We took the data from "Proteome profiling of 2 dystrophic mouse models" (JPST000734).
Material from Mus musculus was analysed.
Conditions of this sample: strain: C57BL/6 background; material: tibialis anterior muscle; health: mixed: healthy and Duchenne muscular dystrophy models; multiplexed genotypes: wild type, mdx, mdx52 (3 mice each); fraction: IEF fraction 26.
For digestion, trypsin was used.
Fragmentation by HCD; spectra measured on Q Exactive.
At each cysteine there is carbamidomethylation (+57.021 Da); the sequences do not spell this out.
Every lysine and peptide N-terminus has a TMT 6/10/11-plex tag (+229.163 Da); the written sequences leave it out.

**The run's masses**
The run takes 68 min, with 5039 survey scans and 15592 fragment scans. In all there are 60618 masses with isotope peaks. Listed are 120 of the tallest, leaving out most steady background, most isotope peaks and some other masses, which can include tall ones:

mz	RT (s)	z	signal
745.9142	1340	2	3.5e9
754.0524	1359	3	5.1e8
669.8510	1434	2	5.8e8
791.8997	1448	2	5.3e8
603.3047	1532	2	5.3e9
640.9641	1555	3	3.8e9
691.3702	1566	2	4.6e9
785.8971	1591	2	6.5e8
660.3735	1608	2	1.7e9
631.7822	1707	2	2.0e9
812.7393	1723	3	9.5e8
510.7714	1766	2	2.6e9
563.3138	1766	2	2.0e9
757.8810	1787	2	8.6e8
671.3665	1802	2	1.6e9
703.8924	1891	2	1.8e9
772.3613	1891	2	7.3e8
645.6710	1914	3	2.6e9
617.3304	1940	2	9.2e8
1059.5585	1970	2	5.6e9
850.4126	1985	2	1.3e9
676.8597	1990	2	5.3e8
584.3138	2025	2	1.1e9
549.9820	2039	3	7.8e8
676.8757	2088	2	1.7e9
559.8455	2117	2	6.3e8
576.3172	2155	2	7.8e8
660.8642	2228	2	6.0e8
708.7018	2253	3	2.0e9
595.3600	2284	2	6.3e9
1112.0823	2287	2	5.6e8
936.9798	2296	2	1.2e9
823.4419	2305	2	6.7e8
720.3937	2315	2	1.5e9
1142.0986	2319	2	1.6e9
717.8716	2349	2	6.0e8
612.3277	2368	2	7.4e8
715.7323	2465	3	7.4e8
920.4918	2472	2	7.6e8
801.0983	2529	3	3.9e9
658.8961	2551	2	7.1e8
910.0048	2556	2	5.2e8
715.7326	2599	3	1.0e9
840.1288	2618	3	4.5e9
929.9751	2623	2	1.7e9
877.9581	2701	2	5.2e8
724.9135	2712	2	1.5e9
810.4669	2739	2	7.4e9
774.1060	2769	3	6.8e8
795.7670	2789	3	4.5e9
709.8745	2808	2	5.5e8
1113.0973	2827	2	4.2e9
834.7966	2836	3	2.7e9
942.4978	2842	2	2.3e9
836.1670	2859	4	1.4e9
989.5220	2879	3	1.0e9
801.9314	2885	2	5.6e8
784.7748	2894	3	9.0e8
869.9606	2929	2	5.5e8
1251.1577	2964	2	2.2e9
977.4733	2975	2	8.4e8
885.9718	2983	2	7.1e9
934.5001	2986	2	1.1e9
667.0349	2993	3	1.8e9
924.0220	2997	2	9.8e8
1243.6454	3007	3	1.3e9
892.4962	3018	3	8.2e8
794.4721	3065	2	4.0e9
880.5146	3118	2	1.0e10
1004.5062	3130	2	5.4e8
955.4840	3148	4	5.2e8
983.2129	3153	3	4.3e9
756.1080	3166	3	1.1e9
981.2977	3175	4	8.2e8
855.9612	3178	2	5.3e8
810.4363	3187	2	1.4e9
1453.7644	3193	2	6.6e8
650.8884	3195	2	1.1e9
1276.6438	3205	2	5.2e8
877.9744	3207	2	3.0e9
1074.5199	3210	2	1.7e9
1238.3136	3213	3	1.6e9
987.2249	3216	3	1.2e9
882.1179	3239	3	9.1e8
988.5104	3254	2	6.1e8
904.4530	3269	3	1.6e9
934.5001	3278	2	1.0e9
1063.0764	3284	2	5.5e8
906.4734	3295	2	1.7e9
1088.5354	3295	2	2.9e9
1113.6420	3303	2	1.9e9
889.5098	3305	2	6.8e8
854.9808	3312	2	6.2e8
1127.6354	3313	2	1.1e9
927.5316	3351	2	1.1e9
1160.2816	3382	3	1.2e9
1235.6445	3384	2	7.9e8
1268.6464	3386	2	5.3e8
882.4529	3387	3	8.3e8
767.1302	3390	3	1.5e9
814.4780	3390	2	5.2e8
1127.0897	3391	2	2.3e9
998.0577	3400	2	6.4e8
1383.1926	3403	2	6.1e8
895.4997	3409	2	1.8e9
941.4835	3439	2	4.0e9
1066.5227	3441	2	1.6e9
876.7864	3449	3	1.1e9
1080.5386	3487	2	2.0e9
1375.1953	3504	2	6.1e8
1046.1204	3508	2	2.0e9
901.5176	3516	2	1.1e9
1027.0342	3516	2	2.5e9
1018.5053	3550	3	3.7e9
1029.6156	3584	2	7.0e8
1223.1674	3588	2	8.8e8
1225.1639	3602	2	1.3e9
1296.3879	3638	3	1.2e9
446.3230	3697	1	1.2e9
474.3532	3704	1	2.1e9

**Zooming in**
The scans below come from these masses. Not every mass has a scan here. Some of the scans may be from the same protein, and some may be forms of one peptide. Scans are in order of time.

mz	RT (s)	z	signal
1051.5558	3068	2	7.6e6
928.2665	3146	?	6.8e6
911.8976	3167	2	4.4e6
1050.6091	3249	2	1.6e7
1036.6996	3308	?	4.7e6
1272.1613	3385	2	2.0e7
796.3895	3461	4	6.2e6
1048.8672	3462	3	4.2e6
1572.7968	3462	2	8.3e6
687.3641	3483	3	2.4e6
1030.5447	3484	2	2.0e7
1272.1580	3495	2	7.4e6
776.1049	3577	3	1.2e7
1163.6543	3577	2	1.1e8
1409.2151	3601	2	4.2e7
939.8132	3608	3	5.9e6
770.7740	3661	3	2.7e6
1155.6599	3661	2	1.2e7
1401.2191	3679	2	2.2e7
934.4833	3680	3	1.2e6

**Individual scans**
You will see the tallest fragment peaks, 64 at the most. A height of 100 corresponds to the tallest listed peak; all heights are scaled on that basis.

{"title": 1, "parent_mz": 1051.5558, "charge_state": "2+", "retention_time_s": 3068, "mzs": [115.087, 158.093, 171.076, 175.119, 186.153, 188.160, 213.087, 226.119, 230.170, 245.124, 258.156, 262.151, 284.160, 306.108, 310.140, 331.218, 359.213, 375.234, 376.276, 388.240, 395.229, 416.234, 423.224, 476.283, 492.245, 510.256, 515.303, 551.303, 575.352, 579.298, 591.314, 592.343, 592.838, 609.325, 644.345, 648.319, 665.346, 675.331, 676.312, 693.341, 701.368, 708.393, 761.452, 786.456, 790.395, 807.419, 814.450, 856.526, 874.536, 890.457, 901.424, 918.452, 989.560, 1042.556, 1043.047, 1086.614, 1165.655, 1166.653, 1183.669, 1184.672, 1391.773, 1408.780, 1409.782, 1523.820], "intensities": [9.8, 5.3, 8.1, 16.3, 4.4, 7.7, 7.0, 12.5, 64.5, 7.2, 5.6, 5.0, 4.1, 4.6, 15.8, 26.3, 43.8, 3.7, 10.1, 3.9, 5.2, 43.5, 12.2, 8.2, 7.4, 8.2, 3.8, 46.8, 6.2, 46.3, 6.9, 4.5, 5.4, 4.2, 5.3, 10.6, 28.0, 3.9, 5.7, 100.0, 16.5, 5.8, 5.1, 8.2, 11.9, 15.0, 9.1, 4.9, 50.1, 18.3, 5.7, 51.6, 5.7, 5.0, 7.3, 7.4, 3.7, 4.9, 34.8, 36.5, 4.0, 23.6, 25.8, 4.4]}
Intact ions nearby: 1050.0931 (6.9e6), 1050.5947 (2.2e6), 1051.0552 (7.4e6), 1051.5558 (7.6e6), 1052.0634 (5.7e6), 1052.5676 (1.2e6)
Ion assignments:
| m/z | ion |
|---|---|
| 158.093 | y1-NH3 |
| 175.119 | y1 |
| 213.087 | int PD |
| 226.119 | int PQ |
| 230.170 | cleaved tag |
| 245.124 | y2-NH3 |
| 262.151 | y2 |
| 310.140 | int PPD |
| 331.218 | a1 |
| 359.213 | b1 |
| 375.234 | y3 |
| 388.240 | a2 |
| 416.234 | b2 |
| 423.224 | int PPDL |
| 476.283 | y4 |
| 510.256 | int PPDLS |
| 551.303 | a3 |
| 575.352 | y5 |
| 579.298 | b3 |
| 592.343 | y11 2+ |
| 609.325 | int PPDLSV |
| 665.346 | a4 |
| 675.331 | b4-H2O |
| 676.312 | b4-NH3 |
| 693.341 | b4 |
| 761.452 | y7 |
| 790.395 | b5 |
| 856.526 | y8-H2O |
| 874.536 | y8 |
| 890.457 | a6 |
| 901.424 | b6-NH3 |
| 918.452 | b6 |
| 989.560 | y9 |
| 1042.556 | precursor-NH3 2+ |
| 1086.614 | y10 |
| 1165.655 | y11-H2O |
| 1166.653 | y11-H2O iso1 |
| 1183.669 | y11 |
| 1184.672 | y11 iso1 |
| 1408.780 | y13 |
| 1409.782 | y13 iso1 |
Leading candidate: EGYNPQPPDLSVVTLSR with an M+1 precursor 0.90

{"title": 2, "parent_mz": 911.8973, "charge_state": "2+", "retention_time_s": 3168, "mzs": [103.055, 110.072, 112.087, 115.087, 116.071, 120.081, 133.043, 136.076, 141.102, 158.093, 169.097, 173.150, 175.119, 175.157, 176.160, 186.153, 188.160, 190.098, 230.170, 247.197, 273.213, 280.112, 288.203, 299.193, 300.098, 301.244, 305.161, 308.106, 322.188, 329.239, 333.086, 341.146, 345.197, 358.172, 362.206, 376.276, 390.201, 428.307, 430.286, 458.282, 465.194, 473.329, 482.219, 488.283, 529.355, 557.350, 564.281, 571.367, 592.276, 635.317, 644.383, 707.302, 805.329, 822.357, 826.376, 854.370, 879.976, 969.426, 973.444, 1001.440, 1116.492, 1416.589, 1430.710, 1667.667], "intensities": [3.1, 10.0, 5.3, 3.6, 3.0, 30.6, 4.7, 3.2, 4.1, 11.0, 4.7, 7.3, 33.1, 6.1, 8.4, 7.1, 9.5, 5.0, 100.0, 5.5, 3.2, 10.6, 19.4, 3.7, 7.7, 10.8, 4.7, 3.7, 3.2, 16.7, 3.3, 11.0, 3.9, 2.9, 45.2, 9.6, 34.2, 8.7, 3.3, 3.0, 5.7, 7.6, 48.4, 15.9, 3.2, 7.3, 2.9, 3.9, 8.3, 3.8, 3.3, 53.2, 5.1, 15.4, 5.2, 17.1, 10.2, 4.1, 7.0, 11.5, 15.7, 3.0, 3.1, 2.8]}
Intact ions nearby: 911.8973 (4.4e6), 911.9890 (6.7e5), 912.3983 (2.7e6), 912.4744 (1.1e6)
Ion assignments:
| m/z | ion |
|---|---|
| 112.087 | imm(R-NH3) |
| 120.081 | imm(F) |
| 133.043 | imm(C(cam)) |
| 141.102 | int PA-CO |
| 158.093 | y1-NH3 |
| 169.097 | int PA |
| 175.119 | y1 |
| 230.170 | cleaved tag |
| 280.112 | int CF-CO |
| 305.161 | y2-NH3 |
| 308.106 | int CF |
| 322.188 | y2 |
| 333.086 | int GDC |
| 341.146 | int PAGD |
| 362.206 | a1 |
| 390.201 | b1 |
| 465.194 | y3-NH3 |
| 482.219 | y3 |
| 564.281 | a2 |
| 592.276 | b2 |
| 707.302 | b3 |
| 805.329 | y7-NH3 |
| 822.357 | y7 |
| 826.376 | a4 |
| 854.370 | b4 |
| 969.426 | y8 |
| 973.444 | a5 |
| 1001.440 | b5 |
| 1116.492 | y9 |
Leading candidate: CW(ox)DFFPAGDCFR 0.90

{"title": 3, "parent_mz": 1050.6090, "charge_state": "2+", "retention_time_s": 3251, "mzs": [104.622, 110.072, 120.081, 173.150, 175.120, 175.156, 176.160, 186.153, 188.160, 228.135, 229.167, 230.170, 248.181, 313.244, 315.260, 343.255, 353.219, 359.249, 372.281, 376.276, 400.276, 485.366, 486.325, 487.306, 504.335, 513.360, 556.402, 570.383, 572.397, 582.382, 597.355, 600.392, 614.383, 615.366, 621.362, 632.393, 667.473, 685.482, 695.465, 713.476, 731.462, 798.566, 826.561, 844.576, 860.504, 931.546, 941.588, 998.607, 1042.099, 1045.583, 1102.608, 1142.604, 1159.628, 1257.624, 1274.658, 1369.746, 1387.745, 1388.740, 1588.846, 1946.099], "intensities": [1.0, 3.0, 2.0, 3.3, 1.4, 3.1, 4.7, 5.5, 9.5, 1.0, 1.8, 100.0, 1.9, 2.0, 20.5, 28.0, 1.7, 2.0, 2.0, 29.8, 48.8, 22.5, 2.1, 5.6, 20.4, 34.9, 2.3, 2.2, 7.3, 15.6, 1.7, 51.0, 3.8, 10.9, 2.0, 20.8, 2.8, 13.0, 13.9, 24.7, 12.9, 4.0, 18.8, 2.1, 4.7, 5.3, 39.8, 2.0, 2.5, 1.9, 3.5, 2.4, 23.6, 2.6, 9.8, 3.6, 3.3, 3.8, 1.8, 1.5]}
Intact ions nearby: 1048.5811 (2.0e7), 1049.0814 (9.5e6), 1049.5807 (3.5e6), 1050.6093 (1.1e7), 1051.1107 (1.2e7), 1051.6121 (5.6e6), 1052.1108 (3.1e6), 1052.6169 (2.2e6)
Ion assignments:
| m/z | ion |
|---|---|
| 228.135 | int VQ |
| 230.170 | cleaved tag |
| 315.260 | a1 |
| 343.255 | b1 |
| 359.249 | y1-NH3 |
| 372.281 | a2 |
| 376.276 | y1 |
| 400.276 | b2 |
| 485.366 | a3 |
| 486.325 | y2-H2O |
| 487.306 | y2-NH3 |
| 504.335 | y2 |
| 513.360 | b3 |
| 572.397 | a4 |
| 582.382 | b4-H2O |
| 600.392 | b4 |
| 614.383 | y3-H2O |
| 615.366 | y3-NH3 |
| 632.393 | y3 |
| 685.482 | a5 |
| 695.465 | b5-H2O |
| 713.476 | b5 |
| 731.462 | y4 |
| 798.566 | a6 |
| 826.561 | b6 |
| 860.504 | y5 |
| 931.546 | y6 |
| 941.588 | b7 |
| 998.607 | b8 |
| 1042.099 | precursor-NH3 2+ |
| 1045.583 | y7 |
| 1102.608 | y8 |
| 1142.604 | y9-NH3 |
| 1159.628 | y9 |
| 1257.624 | y10-NH3 |
| 1274.658 | y10 |
| 1369.746 | b12 |
| 1387.745 | y11 |
| 1388.740 | y11 iso1 |
Leading candidate: LGISILN(deam)GGNAEVQQK 0.99

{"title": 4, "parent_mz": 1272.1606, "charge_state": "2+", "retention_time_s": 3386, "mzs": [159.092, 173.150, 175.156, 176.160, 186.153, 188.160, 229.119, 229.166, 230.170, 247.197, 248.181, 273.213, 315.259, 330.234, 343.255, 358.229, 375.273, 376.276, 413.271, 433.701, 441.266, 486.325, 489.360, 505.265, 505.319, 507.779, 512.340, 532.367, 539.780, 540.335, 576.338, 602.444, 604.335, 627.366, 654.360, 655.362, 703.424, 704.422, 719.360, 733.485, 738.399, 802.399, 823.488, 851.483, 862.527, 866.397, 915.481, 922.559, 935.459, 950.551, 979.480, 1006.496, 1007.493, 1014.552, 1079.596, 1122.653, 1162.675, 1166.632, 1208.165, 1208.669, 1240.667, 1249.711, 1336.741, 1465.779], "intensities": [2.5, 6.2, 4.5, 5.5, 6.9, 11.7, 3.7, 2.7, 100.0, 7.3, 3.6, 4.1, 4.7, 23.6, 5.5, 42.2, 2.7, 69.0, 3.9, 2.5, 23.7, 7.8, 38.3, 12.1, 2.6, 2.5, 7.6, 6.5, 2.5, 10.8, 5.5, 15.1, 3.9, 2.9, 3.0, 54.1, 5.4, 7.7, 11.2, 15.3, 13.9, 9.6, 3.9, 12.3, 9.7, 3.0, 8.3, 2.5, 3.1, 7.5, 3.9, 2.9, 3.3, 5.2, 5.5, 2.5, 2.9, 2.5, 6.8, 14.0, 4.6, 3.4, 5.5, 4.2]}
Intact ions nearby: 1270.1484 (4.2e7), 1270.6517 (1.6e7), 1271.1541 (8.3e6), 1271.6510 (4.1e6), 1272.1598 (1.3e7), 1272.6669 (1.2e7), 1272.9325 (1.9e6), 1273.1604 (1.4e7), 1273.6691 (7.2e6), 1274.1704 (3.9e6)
Ion assignments:
| m/z | ion |
|---|---|
| 230.170 | cleaved tag |
| 330.234 | a1 |
| 358.229 | b1 |
| 376.276 | y1 |
| 441.266 | b2-CH4SO |
| 489.360 | y2 |
| 505.265 | b2 |
| 540.335 | b3-CH4SO |
| 576.338 | a3 |
| 602.444 | y3 |
| 604.335 | b3 |
| 655.362 | b4-CH4SO |
| 719.360 | b4 |
| 733.485 | y4 |
| 802.399 | b5-CH4SO |
| 862.527 | y5 |
| 866.397 | b5 |
| 915.481 | b6-CH4SO |
| 979.480 | b6 |
| 1014.552 | b7-CH4SO |
| 1162.675 | y8 |
| 1249.711 | y9 |
| 1336.741 | y10 |
| 1465.779 | y11 |
Leading candidate: QM(ox)VDM(ox)LVESSSNVEMILK 0.99

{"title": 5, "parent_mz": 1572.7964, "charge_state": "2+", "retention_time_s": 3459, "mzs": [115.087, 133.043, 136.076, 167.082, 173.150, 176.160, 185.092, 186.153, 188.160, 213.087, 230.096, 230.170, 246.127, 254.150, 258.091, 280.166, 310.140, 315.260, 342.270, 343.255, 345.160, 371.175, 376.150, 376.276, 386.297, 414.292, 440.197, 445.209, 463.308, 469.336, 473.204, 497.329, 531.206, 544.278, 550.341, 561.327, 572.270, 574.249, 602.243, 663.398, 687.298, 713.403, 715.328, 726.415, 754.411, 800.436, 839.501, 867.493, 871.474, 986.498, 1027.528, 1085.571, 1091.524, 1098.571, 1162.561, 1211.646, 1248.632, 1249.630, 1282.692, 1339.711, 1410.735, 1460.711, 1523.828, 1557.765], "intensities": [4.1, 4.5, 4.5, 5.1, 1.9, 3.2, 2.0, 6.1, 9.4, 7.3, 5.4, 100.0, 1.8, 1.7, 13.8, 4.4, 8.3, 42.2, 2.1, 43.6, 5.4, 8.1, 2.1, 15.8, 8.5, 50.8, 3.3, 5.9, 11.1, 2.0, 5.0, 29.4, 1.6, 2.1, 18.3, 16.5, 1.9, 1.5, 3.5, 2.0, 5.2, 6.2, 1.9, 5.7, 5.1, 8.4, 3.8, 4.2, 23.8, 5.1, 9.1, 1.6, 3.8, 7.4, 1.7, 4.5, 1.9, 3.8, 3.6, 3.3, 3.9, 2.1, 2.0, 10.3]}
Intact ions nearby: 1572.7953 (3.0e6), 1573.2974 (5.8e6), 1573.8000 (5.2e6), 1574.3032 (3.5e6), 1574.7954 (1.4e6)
Ion assignments:
| m/z | ion |
|---|---|
| 133.043 | imm(C(cam)) |
| 136.076 | imm(Y) |
| 185.092 | int PD-CO |
| 213.087 | int PD |
| 230.096 | int PC-CO |
| 230.170 | cleaved tag |
| 258.091 | int PC |
| 310.140 | int PPD |
| 315.260 | a1 |
| 343.255 | b1 |
| 345.160 | int LCA |
| 371.175 | int PCL |
| 376.150 | int PDY |
| 376.276 | y1 |
| 386.297 | a2 |
| 414.292 | b2 |
| 463.308 | y2 |
| 473.204 | int PPDY |
| 497.329 | b3-CH4SO |
| 531.206 | int PCLC |
| 550.341 | y3 |
| 561.327 | b3 |
| 572.270 | int PPDYV |
| 602.243 | int PCLCA |
| 687.298 | int PPDYVD |
| 713.403 | y4 |
| 715.328 | int PCLCAI |
| 754.411 | b5-CH4SO |
| 800.436 | y5 |
| 867.493 | b6-CH4SO |
| 871.474 | y6 |
| 986.498 | y7 |
| 1027.528 | y18 2+ |
| 1085.571 | y8 |
| 1091.524 | b7 |
| 1098.571 | b8-CH4SO |
| 1162.561 | b8 |
| 1211.646 | b9-CH4SO |
| 1248.632 | y9 |
| 1282.692 | b10-CH4SO |
| 1339.711 | b11-CH4SO |
| 1410.735 | b12-CH4SO |
| 1460.711 | y11 |
| 1523.828 | b13-CH4SO |
| 1557.765 | y12 |
Leading candidate: IAM(ox)PCLCAIAGALPPDYVDASYSSK 0.99

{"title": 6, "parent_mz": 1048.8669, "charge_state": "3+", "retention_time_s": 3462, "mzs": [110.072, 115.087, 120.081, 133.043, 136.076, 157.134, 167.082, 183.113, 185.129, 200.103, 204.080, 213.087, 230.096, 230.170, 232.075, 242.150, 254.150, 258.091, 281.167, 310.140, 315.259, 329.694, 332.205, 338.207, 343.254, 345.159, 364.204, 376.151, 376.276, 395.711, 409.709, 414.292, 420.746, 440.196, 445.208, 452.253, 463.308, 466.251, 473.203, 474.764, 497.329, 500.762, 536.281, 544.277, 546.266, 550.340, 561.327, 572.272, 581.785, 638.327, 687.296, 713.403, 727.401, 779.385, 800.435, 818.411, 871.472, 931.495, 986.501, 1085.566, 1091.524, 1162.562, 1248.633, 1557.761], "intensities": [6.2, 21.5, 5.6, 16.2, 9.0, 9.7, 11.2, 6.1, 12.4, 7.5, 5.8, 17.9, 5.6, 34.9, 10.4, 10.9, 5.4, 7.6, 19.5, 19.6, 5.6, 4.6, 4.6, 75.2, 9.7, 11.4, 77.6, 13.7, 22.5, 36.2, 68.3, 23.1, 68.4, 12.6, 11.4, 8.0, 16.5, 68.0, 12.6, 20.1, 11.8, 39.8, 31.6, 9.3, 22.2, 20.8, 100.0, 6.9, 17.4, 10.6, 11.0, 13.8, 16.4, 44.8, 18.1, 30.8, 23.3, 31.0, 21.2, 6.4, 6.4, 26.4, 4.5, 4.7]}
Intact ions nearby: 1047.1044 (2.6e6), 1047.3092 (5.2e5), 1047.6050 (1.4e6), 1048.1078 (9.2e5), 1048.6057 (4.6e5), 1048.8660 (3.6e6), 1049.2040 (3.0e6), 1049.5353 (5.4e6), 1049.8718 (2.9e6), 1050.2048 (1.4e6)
Same neutral mass as scan 5, in a different charge state and at about the same time. Shared peaks include scan 5's y3, y4, y5, y6, y7, y8, y9 and y12.
Ion assignments:
| m/z | ion |
|---|---|
| 133.043 | imm(C(cam)) |
| 136.076 | imm(Y) |
| 200.103 | int AGA |
| 230.170 | cleaved tag |
| 242.150 | int IAG |
| 310.140 | int PPD |
| 315.259 | a1 |
| 343.254 | b1 |
| 345.159 | int LCA |
| 376.151 | int PDY |
| 376.276 | y1 |
| 414.292 | b2 |
| 463.308 | y2 |
| 473.203 | int PPDY |
| 497.329 | b3-CH4SO |
| 550.340 | y3 |
| 561.327 | b3 |
| 572.272 | int PPDYV |
| 687.296 | int PPDYVD |
| 713.403 | y4 |
| 779.385 | y12 2+ |
| 800.435 | y5 |
| 818.411 | b5 |
| 871.472 | y6 |
| 931.495 | b6 |
| 986.501 | y7 |
| 1085.566 | y8 |
| 1091.524 | b7 |
| 1162.562 | b8 |
| 1248.633 | y9 |
| 1557.761 | y12 |
Leading candidate: IAM(ox)PCLCAIAGALPPDYVDASYSSK 0.99

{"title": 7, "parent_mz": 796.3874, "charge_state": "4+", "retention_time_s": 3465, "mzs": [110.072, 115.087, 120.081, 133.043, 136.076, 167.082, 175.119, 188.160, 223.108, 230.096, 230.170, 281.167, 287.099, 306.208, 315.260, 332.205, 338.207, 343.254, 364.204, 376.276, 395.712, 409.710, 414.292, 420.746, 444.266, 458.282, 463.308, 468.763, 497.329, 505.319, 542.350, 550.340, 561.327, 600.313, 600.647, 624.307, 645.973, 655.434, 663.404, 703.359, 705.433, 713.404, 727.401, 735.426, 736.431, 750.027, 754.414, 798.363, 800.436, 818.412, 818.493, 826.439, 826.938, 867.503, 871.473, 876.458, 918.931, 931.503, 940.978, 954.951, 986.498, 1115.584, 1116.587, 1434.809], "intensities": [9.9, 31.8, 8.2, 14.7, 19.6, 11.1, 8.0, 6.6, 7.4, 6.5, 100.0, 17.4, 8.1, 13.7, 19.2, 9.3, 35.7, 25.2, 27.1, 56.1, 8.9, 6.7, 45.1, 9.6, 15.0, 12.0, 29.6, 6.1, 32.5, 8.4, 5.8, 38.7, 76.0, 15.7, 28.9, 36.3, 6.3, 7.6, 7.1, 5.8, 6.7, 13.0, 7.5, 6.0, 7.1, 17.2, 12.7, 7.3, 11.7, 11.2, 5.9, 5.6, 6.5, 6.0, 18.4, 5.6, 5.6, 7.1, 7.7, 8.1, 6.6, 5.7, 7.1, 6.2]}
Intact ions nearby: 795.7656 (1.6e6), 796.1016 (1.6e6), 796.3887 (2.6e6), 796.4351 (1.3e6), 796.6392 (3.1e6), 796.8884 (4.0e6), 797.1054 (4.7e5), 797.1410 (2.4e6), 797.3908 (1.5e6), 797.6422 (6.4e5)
Against scan 6, the neutral mass is about 37.94 Da heavier. Recurring here: that scan's b6, y1, y2, y3, y4, y5, y6 and y7. Moved by the same mass, divided by the ion's charge: scan 6's y12 2+ to 798.363.
Ion assignments:
| m/z | ion |
|---|---|
| 133.043 | imm(C(cam)) |
| 136.076 | imm(Y) |
| 230.170 | cleaved tag |
| 315.260 | a1 |
| 343.254 | b1 |
| 376.276 | y1 |
| 414.292 | b2 |
| 463.308 | y2 |
| 497.329 | b3-CH4SO |
| 550.340 | y3 |
| 561.327 | b3 |
| 713.404 | y4 |
| 754.414 | b5-CH4SO |
| 798.363 | y12 2+ |
| 800.436 | y5 |
| 818.412 | b5 |
| 867.503 | b6-CH4SO |
| 871.473 | y6 |
| 918.931 | y15 2+ |
| 931.503 | b6 |
| 986.498 | y7 |
Leading candidate: IAM(ox)PCLCAIAGALPPDYVDASYSSK, carrying a calcium ion in place of two protons (+37.947 Da) at an undetermined site 0.90

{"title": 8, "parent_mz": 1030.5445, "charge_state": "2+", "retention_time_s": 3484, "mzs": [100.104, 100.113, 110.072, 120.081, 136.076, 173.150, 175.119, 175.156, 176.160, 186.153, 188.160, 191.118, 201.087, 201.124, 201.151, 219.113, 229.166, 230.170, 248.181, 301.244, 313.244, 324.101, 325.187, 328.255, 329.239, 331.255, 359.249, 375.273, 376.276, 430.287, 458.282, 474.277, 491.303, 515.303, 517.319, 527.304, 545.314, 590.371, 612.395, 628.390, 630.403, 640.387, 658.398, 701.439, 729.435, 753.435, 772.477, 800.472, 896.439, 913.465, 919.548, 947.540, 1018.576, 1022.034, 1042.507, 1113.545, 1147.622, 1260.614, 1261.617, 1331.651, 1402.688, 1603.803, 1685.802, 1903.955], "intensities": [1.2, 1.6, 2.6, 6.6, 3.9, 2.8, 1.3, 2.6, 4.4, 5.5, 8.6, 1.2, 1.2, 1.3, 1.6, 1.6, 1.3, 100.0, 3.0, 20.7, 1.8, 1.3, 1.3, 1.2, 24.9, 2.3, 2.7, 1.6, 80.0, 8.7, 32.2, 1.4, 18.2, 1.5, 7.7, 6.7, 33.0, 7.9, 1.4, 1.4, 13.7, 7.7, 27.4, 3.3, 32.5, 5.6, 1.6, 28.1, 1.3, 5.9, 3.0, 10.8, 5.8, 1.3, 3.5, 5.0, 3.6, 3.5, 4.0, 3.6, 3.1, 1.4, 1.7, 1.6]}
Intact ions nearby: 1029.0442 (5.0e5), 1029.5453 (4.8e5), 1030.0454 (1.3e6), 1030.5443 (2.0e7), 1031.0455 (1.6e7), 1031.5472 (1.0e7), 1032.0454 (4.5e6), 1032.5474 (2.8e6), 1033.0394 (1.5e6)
Ion assignments:
| m/z | ion |
|---|---|
| 120.081 | imm(F) |
| 136.076 | imm(Y) |
| 191.118 | int AF-CO |
| 201.087 | int AE |
| 201.124 | int SL |
| 219.113 | int AF |
| 230.170 | cleaved tag |
| 301.244 | a1 |
| 324.101 | int CY |
| 329.239 | b1 |
| 359.249 | y1-NH3 |
| 376.276 | y1 |
| 430.287 | a2 |
| 458.282 | b2 |
| 474.277 | y2-NH3 |
| 491.303 | y2 |
| 517.319 | a3 |
| 527.304 | b3-H2O |
| 545.314 | b3 |
| 590.371 | y3 |
| 630.403 | a4 |
| 640.387 | b4-H2O |
| 658.398 | b4 |
| 701.439 | a5 |
| 729.435 | b5 |
| 753.435 | y4 |
| 772.477 | a6 |
| 800.472 | b6 |
| 896.439 | y5-NH3 |
| 913.465 | y5 |
| 919.548 | a7 |
| 947.540 | b7 |
| 1018.576 | b8 |
| 1022.034 | precursor-NH3 2+ |
| 1042.507 | y6 |
| 1113.545 | y7 |
| 1147.622 | b9 |
| 1260.614 | y8 |
| 1261.617 | y8 iso1 |
| 1331.651 | y9 |
| 1402.688 | y10 |
Leading candidate: VESLAAFAECYVDK 0.99

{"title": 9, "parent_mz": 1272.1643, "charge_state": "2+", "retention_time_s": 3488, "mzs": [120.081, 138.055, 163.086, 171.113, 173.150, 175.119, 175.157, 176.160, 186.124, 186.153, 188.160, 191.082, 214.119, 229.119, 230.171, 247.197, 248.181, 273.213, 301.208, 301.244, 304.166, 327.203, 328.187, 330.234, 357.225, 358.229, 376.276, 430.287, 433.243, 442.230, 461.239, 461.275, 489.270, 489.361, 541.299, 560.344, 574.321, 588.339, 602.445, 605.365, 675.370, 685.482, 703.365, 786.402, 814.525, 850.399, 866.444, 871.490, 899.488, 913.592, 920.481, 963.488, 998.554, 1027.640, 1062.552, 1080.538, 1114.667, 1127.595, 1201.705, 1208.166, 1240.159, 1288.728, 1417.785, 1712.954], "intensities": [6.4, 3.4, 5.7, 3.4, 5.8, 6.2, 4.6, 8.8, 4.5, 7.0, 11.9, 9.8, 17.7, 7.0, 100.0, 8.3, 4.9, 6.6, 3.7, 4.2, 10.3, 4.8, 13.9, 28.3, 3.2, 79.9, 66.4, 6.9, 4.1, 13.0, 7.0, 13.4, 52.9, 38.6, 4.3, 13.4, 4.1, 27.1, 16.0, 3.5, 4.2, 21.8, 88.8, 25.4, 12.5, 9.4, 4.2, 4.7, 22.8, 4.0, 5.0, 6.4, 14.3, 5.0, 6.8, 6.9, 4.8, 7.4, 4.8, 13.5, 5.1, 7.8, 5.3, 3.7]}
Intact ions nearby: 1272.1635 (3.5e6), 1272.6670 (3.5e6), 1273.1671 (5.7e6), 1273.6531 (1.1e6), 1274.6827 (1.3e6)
The same precursor as scan 4, but 2 min later. A modification may sit on another residue here, which would move the fragments between the two sites. Recurring here: that scan's b1, y1, y2 and y3.
Ion assignments:
| m/z | ion |
|---|---|
| 186.124 | int NV-CO |
| 214.119 | int NV |
| 229.119 | int VE |
| 230.171 | cleaved tag |
| 330.234 | a1 |
| 358.229 | b1 |
| 376.276 | y1 |
| 461.275 | a2 |
| 489.270 | b2 |
| 489.361 | y2 |
| 560.344 | a3 |
| 588.339 | b3 |
| 602.445 | y3 |
| 675.370 | a4 |
| 685.482 | y4-CH4SO |
| 703.365 | b4 |
| 786.402 | b5-CH4SO |
| 814.525 | y5-CH4SO |
| 850.399 | b5 |
| 899.488 | b6-CH4SO |
| 913.592 | y6-CH4SO |
| 963.488 | b6 |
| 998.554 | b7-CH4SO |
| 1027.640 | y7-CH4SO |
| 1062.552 | b7 |
| 1114.667 | y8-CH4SO |
| 1127.595 | b8-CH4SO |
| 1201.705 | y9-CH4SO |
| 1240.159 | precursor-CH4SO 2+ |
| 1288.728 | y10-CH4SO |
Leading candidate: QMVDM(ox)LVESSSNVEM(ox)ILK 0.99

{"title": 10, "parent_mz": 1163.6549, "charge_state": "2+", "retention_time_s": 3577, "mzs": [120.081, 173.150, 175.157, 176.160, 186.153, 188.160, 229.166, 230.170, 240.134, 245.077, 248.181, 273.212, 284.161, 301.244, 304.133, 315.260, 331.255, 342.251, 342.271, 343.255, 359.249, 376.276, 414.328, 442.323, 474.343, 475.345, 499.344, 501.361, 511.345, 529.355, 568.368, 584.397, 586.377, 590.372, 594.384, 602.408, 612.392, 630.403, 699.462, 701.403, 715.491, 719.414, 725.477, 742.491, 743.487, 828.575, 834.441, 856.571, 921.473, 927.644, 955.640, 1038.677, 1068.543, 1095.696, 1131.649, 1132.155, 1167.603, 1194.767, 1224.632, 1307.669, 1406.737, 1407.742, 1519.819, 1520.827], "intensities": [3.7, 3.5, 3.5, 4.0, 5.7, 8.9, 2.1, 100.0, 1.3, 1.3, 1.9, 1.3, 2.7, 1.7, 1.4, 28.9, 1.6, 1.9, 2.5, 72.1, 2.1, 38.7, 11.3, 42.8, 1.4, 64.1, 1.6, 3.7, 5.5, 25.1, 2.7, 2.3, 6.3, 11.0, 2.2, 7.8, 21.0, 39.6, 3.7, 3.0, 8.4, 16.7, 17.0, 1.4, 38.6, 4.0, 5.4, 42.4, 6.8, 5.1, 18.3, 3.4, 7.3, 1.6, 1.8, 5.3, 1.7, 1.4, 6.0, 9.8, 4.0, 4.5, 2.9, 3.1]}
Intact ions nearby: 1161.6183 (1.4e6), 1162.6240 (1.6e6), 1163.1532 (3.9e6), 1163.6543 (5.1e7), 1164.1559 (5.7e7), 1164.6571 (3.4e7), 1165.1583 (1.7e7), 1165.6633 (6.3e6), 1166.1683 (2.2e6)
Ion assignments:
| m/z | ion |
|---|---|
| 120.081 | imm(F) |
| 230.170 | cleaved tag |
| 245.077 | int DE |
| 304.133 | int VM(ox)G |
| 315.260 | a1 |
| 343.255 | b1 |
| 359.249 | y1-NH3 |
| 376.276 | y1 |
| 414.328 | a2 |
| 442.323 | b2 |
| 475.345 | y2 |
| 501.361 | a3 |
| 511.345 | b3-H2O |
| 529.355 | b3 |
| 590.372 | y3 |
| 602.408 | a4 |
| 612.392 | b4-H2O |
| 630.403 | b4 |
| 701.403 | y4-H2O |
| 715.491 | a5 |
| 719.414 | y4 |
| 725.477 | b5-H2O |
| 743.487 | b5 |
| 828.575 | a6 |
| 834.441 | y5 |
| 856.571 | b6 |
| 921.473 | y6 |
| 927.644 | a7 |
| 955.640 | b7 |
| 1038.677 | b8-CH4SO |
| 1068.543 | y7 |
| 1095.696 | b9-CH4SO |
| 1131.649 | precursor-CH4SO 2+ |
| 1167.603 | y8 |
| 1194.767 | b10-CH4SO |
| 1224.632 | y9 |
| 1307.669 | y10-CH4SO |
| 1406.737 | y11-CH4SO |
| 1407.742 | y11-CH4SO iso1 |
| 1519.819 | y12-CH4SO |
| 1520.827 | y12-CH4SO iso1 |
Leading candidate: LVSTLLVM(ox)GVFSDEDVK 0.99

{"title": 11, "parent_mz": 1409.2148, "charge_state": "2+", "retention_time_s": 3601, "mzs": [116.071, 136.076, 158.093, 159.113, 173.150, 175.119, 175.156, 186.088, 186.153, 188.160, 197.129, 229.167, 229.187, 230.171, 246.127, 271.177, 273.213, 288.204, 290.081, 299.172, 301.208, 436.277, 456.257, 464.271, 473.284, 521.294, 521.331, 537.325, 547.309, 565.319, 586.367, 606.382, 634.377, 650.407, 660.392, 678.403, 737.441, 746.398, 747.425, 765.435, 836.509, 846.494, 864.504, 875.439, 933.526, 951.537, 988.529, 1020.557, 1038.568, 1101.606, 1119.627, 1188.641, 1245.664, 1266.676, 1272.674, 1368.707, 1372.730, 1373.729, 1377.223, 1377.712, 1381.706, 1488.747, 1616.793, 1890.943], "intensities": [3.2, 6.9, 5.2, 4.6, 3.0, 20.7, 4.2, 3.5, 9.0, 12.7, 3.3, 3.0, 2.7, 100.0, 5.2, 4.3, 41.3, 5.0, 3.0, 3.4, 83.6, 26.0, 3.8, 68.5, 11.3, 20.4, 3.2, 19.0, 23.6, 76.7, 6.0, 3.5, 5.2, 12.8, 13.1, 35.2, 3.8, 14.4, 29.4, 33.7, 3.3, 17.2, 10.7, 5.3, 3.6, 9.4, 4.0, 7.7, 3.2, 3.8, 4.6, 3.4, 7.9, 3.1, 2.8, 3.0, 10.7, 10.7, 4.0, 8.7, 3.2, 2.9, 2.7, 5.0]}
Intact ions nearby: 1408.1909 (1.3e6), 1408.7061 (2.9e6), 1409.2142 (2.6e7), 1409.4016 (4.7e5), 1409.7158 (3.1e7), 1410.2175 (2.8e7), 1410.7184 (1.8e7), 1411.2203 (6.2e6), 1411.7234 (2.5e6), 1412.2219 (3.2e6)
Ion assignments:
| m/z | ion |
|---|---|
| 136.076 | imm(Y) |
| 158.093 | y1-NH3 |
| 175.119 | y1 |
| 186.088 | int GQ |
| 230.171 | cleaved tag |
| 271.177 | y2-NH3 |
| 273.213 | a1 |
| 288.204 | y2 |
| 290.081 | int EC |
| 299.172 | int LGQ |
| 301.208 | b1 |
| 436.277 | a2 |
| 456.257 | y4-NH3 |
| 464.271 | b2 |
| 473.284 | y4 |
| 537.325 | a3 |
| 547.309 | b3-H2O |
| 565.319 | b3 |
| 586.367 | y5 |
| 650.407 | a4 |
| 660.392 | b4-H2O |
| 678.403 | b4 |
| 737.441 | a5 |
| 746.398 | y6 |
| 747.425 | b5-H2O |
| 765.435 | b5 |
| 836.509 | a6 |
| 846.494 | b6-H2O |
| 864.504 | b6 |
| 875.439 | y7 |
| 933.526 | b7-H2O |
| 951.537 | b7 |
| 988.529 | y8 |
| 1020.557 | b8-H2O |
| 1038.568 | b8 |
| 1101.606 | y9 |
| 1119.627 | b9-H2O |
| 1188.641 | y10 |
| 1266.676 | b10 |
| 1372.730 | y12-CH4SO |
| 1373.729 | y12-CH4SO iso1 |
| 1377.223 | precursor-CH4SO 2+ |
| 1381.706 | b11 |
| 1616.793 | y14-CH4SO |
Leading candidate: AYTISVSSVEDTM(ox)SLLECLGQIR 0.99

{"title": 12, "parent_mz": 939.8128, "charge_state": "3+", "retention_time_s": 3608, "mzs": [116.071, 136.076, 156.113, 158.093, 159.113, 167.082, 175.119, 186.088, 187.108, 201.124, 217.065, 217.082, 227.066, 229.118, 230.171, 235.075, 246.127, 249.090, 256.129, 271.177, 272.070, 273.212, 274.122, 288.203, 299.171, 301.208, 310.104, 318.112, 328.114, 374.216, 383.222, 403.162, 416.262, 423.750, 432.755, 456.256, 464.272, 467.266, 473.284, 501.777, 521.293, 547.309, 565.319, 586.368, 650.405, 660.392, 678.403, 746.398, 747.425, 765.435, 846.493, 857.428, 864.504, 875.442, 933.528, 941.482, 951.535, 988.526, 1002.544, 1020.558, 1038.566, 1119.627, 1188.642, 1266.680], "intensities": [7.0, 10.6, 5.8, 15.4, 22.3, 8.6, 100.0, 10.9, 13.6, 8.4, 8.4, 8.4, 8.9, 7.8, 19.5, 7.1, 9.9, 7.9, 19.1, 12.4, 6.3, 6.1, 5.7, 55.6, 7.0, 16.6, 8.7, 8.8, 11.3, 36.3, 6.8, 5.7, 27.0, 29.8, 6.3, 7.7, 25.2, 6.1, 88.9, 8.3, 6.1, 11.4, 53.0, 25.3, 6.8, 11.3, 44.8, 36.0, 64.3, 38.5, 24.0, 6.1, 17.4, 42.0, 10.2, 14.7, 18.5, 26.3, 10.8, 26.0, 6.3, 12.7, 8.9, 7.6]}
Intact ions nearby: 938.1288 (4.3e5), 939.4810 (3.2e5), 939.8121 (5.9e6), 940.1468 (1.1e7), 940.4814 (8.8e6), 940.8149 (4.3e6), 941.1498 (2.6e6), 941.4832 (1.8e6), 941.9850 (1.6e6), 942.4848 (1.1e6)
The same neutral mass as scan 11, at another charge and at about the same time. Shared peaks include scan 11's y1, y2, y4, y5, y6, y7, y8 and y10.
Ion assignments:
| m/z | ion |
|---|---|
| 136.076 | imm(Y) |
| 158.093 | y1-NH3 |
| 159.113 | int SV-CO |
| 175.119 | y1 |
| 186.088 | int GQ |
| 187.108 | int SV |
| 201.124 | int IS |
| 217.065 | int M(ox)S-H2O |
| 217.082 | int DT |
| 229.118 | int VE |
| 230.171 | cleaved tag |
| 235.075 | int M(ox)S |
| 246.127 | int CL-CO |
| 249.090 | int TM(ox) |
| 271.177 | y2-NH3 |
| 273.212 | a1 |
| 274.122 | int CL |
| 288.203 | y2 |
| 299.171 | int LGQ |
| 301.208 | b1 |
| 403.162 | int LEC |
| 416.262 | y3 |
| 456.256 | y4-NH3 |
| 464.272 | b2 |
| 473.284 | y4 |
| 547.309 | b3-H2O |
| 565.319 | b3 |
| 586.368 | y5 |
| 650.405 | a4 |
| 660.392 | b4-H2O |
| 678.403 | b4 |
| 746.398 | y6 |
| 747.425 | b5-H2O |
| 765.435 | b5 |
| 846.493 | b6-H2O |
| 857.428 | y7-H2O |
| 864.504 | b6 |
| 875.442 | y7 |
| 933.528 | b7-H2O |
| 951.535 | b7 |
| 988.526 | y8 |
| 1020.558 | b8-H2O |
| 1038.566 | b8 |
| 1119.627 | b9-H2O |
| 1188.642 | y10 |
| 1266.680 | b10 |
Leading candidate: AYTISVSSVEDTM(ox)SLLECLGQIR 0.99

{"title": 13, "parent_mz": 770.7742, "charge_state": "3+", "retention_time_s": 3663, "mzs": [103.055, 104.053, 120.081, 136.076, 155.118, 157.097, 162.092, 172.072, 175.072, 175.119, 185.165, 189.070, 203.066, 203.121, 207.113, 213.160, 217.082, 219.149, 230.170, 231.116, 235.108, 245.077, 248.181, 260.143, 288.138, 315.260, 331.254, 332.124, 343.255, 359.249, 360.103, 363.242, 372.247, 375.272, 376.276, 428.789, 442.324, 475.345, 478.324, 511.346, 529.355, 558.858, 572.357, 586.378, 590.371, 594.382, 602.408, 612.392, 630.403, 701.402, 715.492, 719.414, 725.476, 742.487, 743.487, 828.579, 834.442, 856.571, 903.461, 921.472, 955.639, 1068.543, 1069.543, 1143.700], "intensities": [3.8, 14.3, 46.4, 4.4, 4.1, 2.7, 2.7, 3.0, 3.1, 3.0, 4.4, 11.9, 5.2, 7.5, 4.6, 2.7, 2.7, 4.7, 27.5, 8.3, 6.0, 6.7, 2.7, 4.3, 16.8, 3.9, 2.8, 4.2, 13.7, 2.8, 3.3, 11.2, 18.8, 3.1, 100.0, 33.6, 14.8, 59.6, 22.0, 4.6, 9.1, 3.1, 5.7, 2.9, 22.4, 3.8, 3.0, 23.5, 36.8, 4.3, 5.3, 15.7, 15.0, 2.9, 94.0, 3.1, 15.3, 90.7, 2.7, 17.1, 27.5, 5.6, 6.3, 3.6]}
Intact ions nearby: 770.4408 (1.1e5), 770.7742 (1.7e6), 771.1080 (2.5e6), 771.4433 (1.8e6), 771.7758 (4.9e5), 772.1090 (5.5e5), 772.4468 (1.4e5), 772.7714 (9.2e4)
Compared with scan 10, the neutral mass is about 15.99 Da lighter. Recurring here: that scan's b7, y1, y2, y3, y4, y5, y6 and y7.
Ion assignments:
| m/z | ion |
|---|---|
| 104.053 | imm(M) |
| 120.081 | imm(F) |
| 157.097 | int GV |
| 175.072 | int SD-CO |
| 185.165 | int LV-CO |
| 189.070 | int MG |
| 203.066 | int SD |
| 203.121 | int VM-CO |
| 207.113 | int FS-CO |
| 213.160 | int LV |
| 217.082 | int DE-CO |
| 230.170 | cleaved tag |
| 231.116 | int VM |
| 235.108 | int FS |
| 245.077 | int DE |
| 288.138 | int VMG |
| 315.260 | a1 |
| 343.255 | b1 |
| 359.249 | y1-NH3 |
| 360.103 | int DED |
| 376.276 | y1 |
| 442.324 | b2 |
| 475.345 | y2 |
| 511.346 | b3-H2O |
| 529.355 | b3 |
| 572.357 | y3-H2O |
| 590.371 | y3 |
| 602.408 | a4 |
| 612.392 | b4-H2O |
| 630.403 | b4 |
| 701.402 | y4-H2O |
| 715.492 | a5 |
| 719.414 | y4 |
| 725.476 | b5-H2O |
| 743.487 | b5 |
| 828.579 | a6 |
| 834.442 | y5 |
| 856.571 | b6 |
| 903.461 | y6-H2O |
| 921.472 | y6 |
| 955.639 | b7 |
| 1068.543 | y7 |
| 1069.543 | y7 iso1 |
| 1143.700 | b9 |
Leading candidate: LVSTLLVMGVFSDEDVK 0.99

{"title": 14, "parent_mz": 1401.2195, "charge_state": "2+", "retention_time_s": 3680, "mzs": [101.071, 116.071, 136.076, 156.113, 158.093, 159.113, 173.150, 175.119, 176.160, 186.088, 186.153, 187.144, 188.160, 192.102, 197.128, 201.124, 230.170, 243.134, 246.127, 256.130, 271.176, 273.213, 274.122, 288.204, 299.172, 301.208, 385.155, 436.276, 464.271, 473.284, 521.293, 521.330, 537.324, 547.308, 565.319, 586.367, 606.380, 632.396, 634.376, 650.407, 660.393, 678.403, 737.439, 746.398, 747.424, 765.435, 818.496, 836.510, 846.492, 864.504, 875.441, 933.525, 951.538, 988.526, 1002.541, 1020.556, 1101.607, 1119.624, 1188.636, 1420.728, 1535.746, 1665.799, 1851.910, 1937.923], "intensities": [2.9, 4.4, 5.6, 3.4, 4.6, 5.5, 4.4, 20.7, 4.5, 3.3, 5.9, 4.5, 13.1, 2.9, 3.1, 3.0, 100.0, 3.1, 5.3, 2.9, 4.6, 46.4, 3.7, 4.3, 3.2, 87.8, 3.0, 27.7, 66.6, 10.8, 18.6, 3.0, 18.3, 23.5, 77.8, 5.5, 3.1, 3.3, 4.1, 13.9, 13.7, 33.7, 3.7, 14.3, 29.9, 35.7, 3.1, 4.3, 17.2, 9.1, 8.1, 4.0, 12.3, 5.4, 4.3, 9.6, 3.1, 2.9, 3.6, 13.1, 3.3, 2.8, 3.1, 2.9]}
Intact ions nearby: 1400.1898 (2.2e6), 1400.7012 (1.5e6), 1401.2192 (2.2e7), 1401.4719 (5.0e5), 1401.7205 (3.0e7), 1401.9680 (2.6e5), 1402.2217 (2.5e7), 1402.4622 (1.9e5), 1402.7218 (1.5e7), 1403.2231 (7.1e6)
Compared with scan 11, the neutral mass is about 15.99 Da lighter. The peaks in common include that scan's y2, y4, y5, y6, y7, y8, y9 and y10.
Ion assignments:
| m/z | ion |
|---|---|
| 101.071 | imm(Q) |
| 136.076 | imm(Y) |
| 158.093 | y1-NH3 |
| 175.119 | y1 |
| 186.088 | int GQ |
| 201.124 | int IS |
| 230.170 | cleaved tag |
| 243.134 | int LE |
| 246.127 | int CL-CO |
| 271.176 | y2-NH3 |
| 273.213 | a1 |
| 274.122 | int CL |
| 288.204 | y2 |
| 299.172 | int LGQ |
| 301.208 | b1 |
| 436.276 | a2 |
| 464.271 | b2 |
| 473.284 | y4 |
| 537.324 | a3 |
| 547.308 | b3-H2O |
| 565.319 | b3 |
| 586.367 | y5 |
| 650.407 | a4 |
| 660.393 | b4-H2O |
| 678.403 | b4 |
| 737.439 | a5 |
| 746.398 | y6 |
| 747.424 | b5-H2O |
| 765.435 | b5 |
| 836.510 | a6 |
| 846.492 | b6-H2O |
| 864.504 | b6 |
| 875.441 | y7 |
| 933.525 | b7-H2O |
| 951.538 | b7 |
| 988.526 | y8 |
| 1020.556 | b8-H2O |
| 1101.607 | y9 |
| 1119.624 | b9-H2O |
| 1188.636 | y10 |
| 1420.728 | y12 |
| 1535.746 | y13 |
| 1937.923 | y17 |
Leading candidate: AYTISVSSVEDTMSLLECLGQIR 0.99

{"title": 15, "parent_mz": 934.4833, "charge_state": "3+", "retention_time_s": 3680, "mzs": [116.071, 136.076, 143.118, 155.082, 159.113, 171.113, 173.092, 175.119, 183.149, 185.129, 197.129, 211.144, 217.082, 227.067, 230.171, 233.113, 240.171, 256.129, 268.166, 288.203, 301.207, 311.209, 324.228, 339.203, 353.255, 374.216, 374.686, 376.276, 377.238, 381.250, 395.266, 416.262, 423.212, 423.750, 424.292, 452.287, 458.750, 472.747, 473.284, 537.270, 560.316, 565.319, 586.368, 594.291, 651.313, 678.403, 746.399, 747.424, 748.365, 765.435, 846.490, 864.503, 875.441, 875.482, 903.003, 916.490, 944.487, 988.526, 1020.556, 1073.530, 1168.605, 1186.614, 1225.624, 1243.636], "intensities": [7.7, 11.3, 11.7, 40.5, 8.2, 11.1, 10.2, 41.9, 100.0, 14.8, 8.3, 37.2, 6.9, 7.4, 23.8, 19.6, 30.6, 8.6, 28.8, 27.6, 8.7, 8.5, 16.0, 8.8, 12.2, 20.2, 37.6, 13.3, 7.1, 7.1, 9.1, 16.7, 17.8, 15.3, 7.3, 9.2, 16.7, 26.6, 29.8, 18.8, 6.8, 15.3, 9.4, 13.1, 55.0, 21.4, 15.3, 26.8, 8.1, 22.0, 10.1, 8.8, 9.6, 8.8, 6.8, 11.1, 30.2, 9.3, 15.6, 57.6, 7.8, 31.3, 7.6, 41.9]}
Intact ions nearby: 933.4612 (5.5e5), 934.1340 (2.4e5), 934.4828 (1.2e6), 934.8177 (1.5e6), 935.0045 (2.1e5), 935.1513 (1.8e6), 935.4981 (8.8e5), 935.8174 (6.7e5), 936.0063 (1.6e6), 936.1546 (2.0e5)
Same neutral mass as scan 14, at another charge and at about the same time. Shared peaks include that scan's b6, y1, y2, y4, y5, y6, y7 and y8.
Ion assignments:
| m/z | ion |
|---|---|
| 136.076 | imm(Y) |
| 175.119 | y1 |
| 230.171 | cleaved tag |
| 288.203 | y2 |
| 301.207 | b1 |
| 416.262 | y3 |
| 473.284 | y4 |
| 565.319 | b3 |
| 586.368 | y5 |
| 678.403 | b4 |
| 746.399 | y6 |
| 747.424 | b5-H2O |
| 765.435 | b5 |
| 846.490 | b6-H2O |
| 864.503 | b6 |
| 875.441 | y7 |
| 988.526 | y8 |
| 1020.556 | b8-H2O |
Leading candidate: AYTISVSSVEDTMSLLECLGQIR 0.99

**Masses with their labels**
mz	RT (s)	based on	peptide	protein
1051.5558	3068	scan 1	EGYNPQPPDLSVVTLSR with an M+1 precursor	Ryr1
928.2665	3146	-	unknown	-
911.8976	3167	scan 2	CW(ox)DFFPAGDCFR	Ryr1 (or a close relative)
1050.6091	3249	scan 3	LGISILN(deam)GGNAEVQQK	Ryr1
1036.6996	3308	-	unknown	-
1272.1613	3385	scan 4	QM(ox)VDM(ox)LVESSSNVEMILK	Ryr1
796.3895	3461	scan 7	IAM(ox)PCLCAIAGALPPDYVDASYSSK and a calcium ion in place of two protons (+37.947 Da), position not fixed by the fragments	Ryr1
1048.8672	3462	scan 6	IAM(ox)PCLCAIAGALPPDYVDASYSSK	Ryr1
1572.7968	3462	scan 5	IAM(ox)PCLCAIAGALPPDYVDASYSSK	Ryr1
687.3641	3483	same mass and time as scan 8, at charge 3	VESLAAFAECYVDK	Ryr1
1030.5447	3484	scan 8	VESLAAFAECYVDK	Ryr1
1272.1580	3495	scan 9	QMVDM(ox)LVESSSNVEM(ox)ILK	Ryr1
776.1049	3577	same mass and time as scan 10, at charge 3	LVSTLLVM(ox)GVFSDEDVK	Ryr1
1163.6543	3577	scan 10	LVSTLLVM(ox)GVFSDEDVK	Ryr1
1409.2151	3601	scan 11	AYTISVSSVEDTM(ox)SLLECLGQIR	Ryr1
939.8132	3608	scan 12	AYTISVSSVEDTM(ox)SLLECLGQIR	Ryr1
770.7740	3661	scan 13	LVSTLLVMGVFSDEDVK	Ryr1
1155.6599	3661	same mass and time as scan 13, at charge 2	LVSTLLVMGVFSDEDVK	Ryr1
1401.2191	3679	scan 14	AYTISVSSVEDTMSLLECLGQIR	Ryr1
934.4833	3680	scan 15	AYTISVSSVEDTMSLLECLGQIR	Ryr1

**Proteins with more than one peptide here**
- Scans 1, 2, 3, 4, 5, 6, 7, 8, 9, 10, 11, 12, 13, 14 and 15: 8 peptides of Ryanodine receptor 1 (Ryr1, E9PZQ0). These scans cover residues 1846-1862, 1956-1969, 2142-2164, 2699-2723, 2854-2870, 3803-3818, 4046-4063 and 5016-5027 of its 5035 residues. 1 of the peptides could also come from a close relative.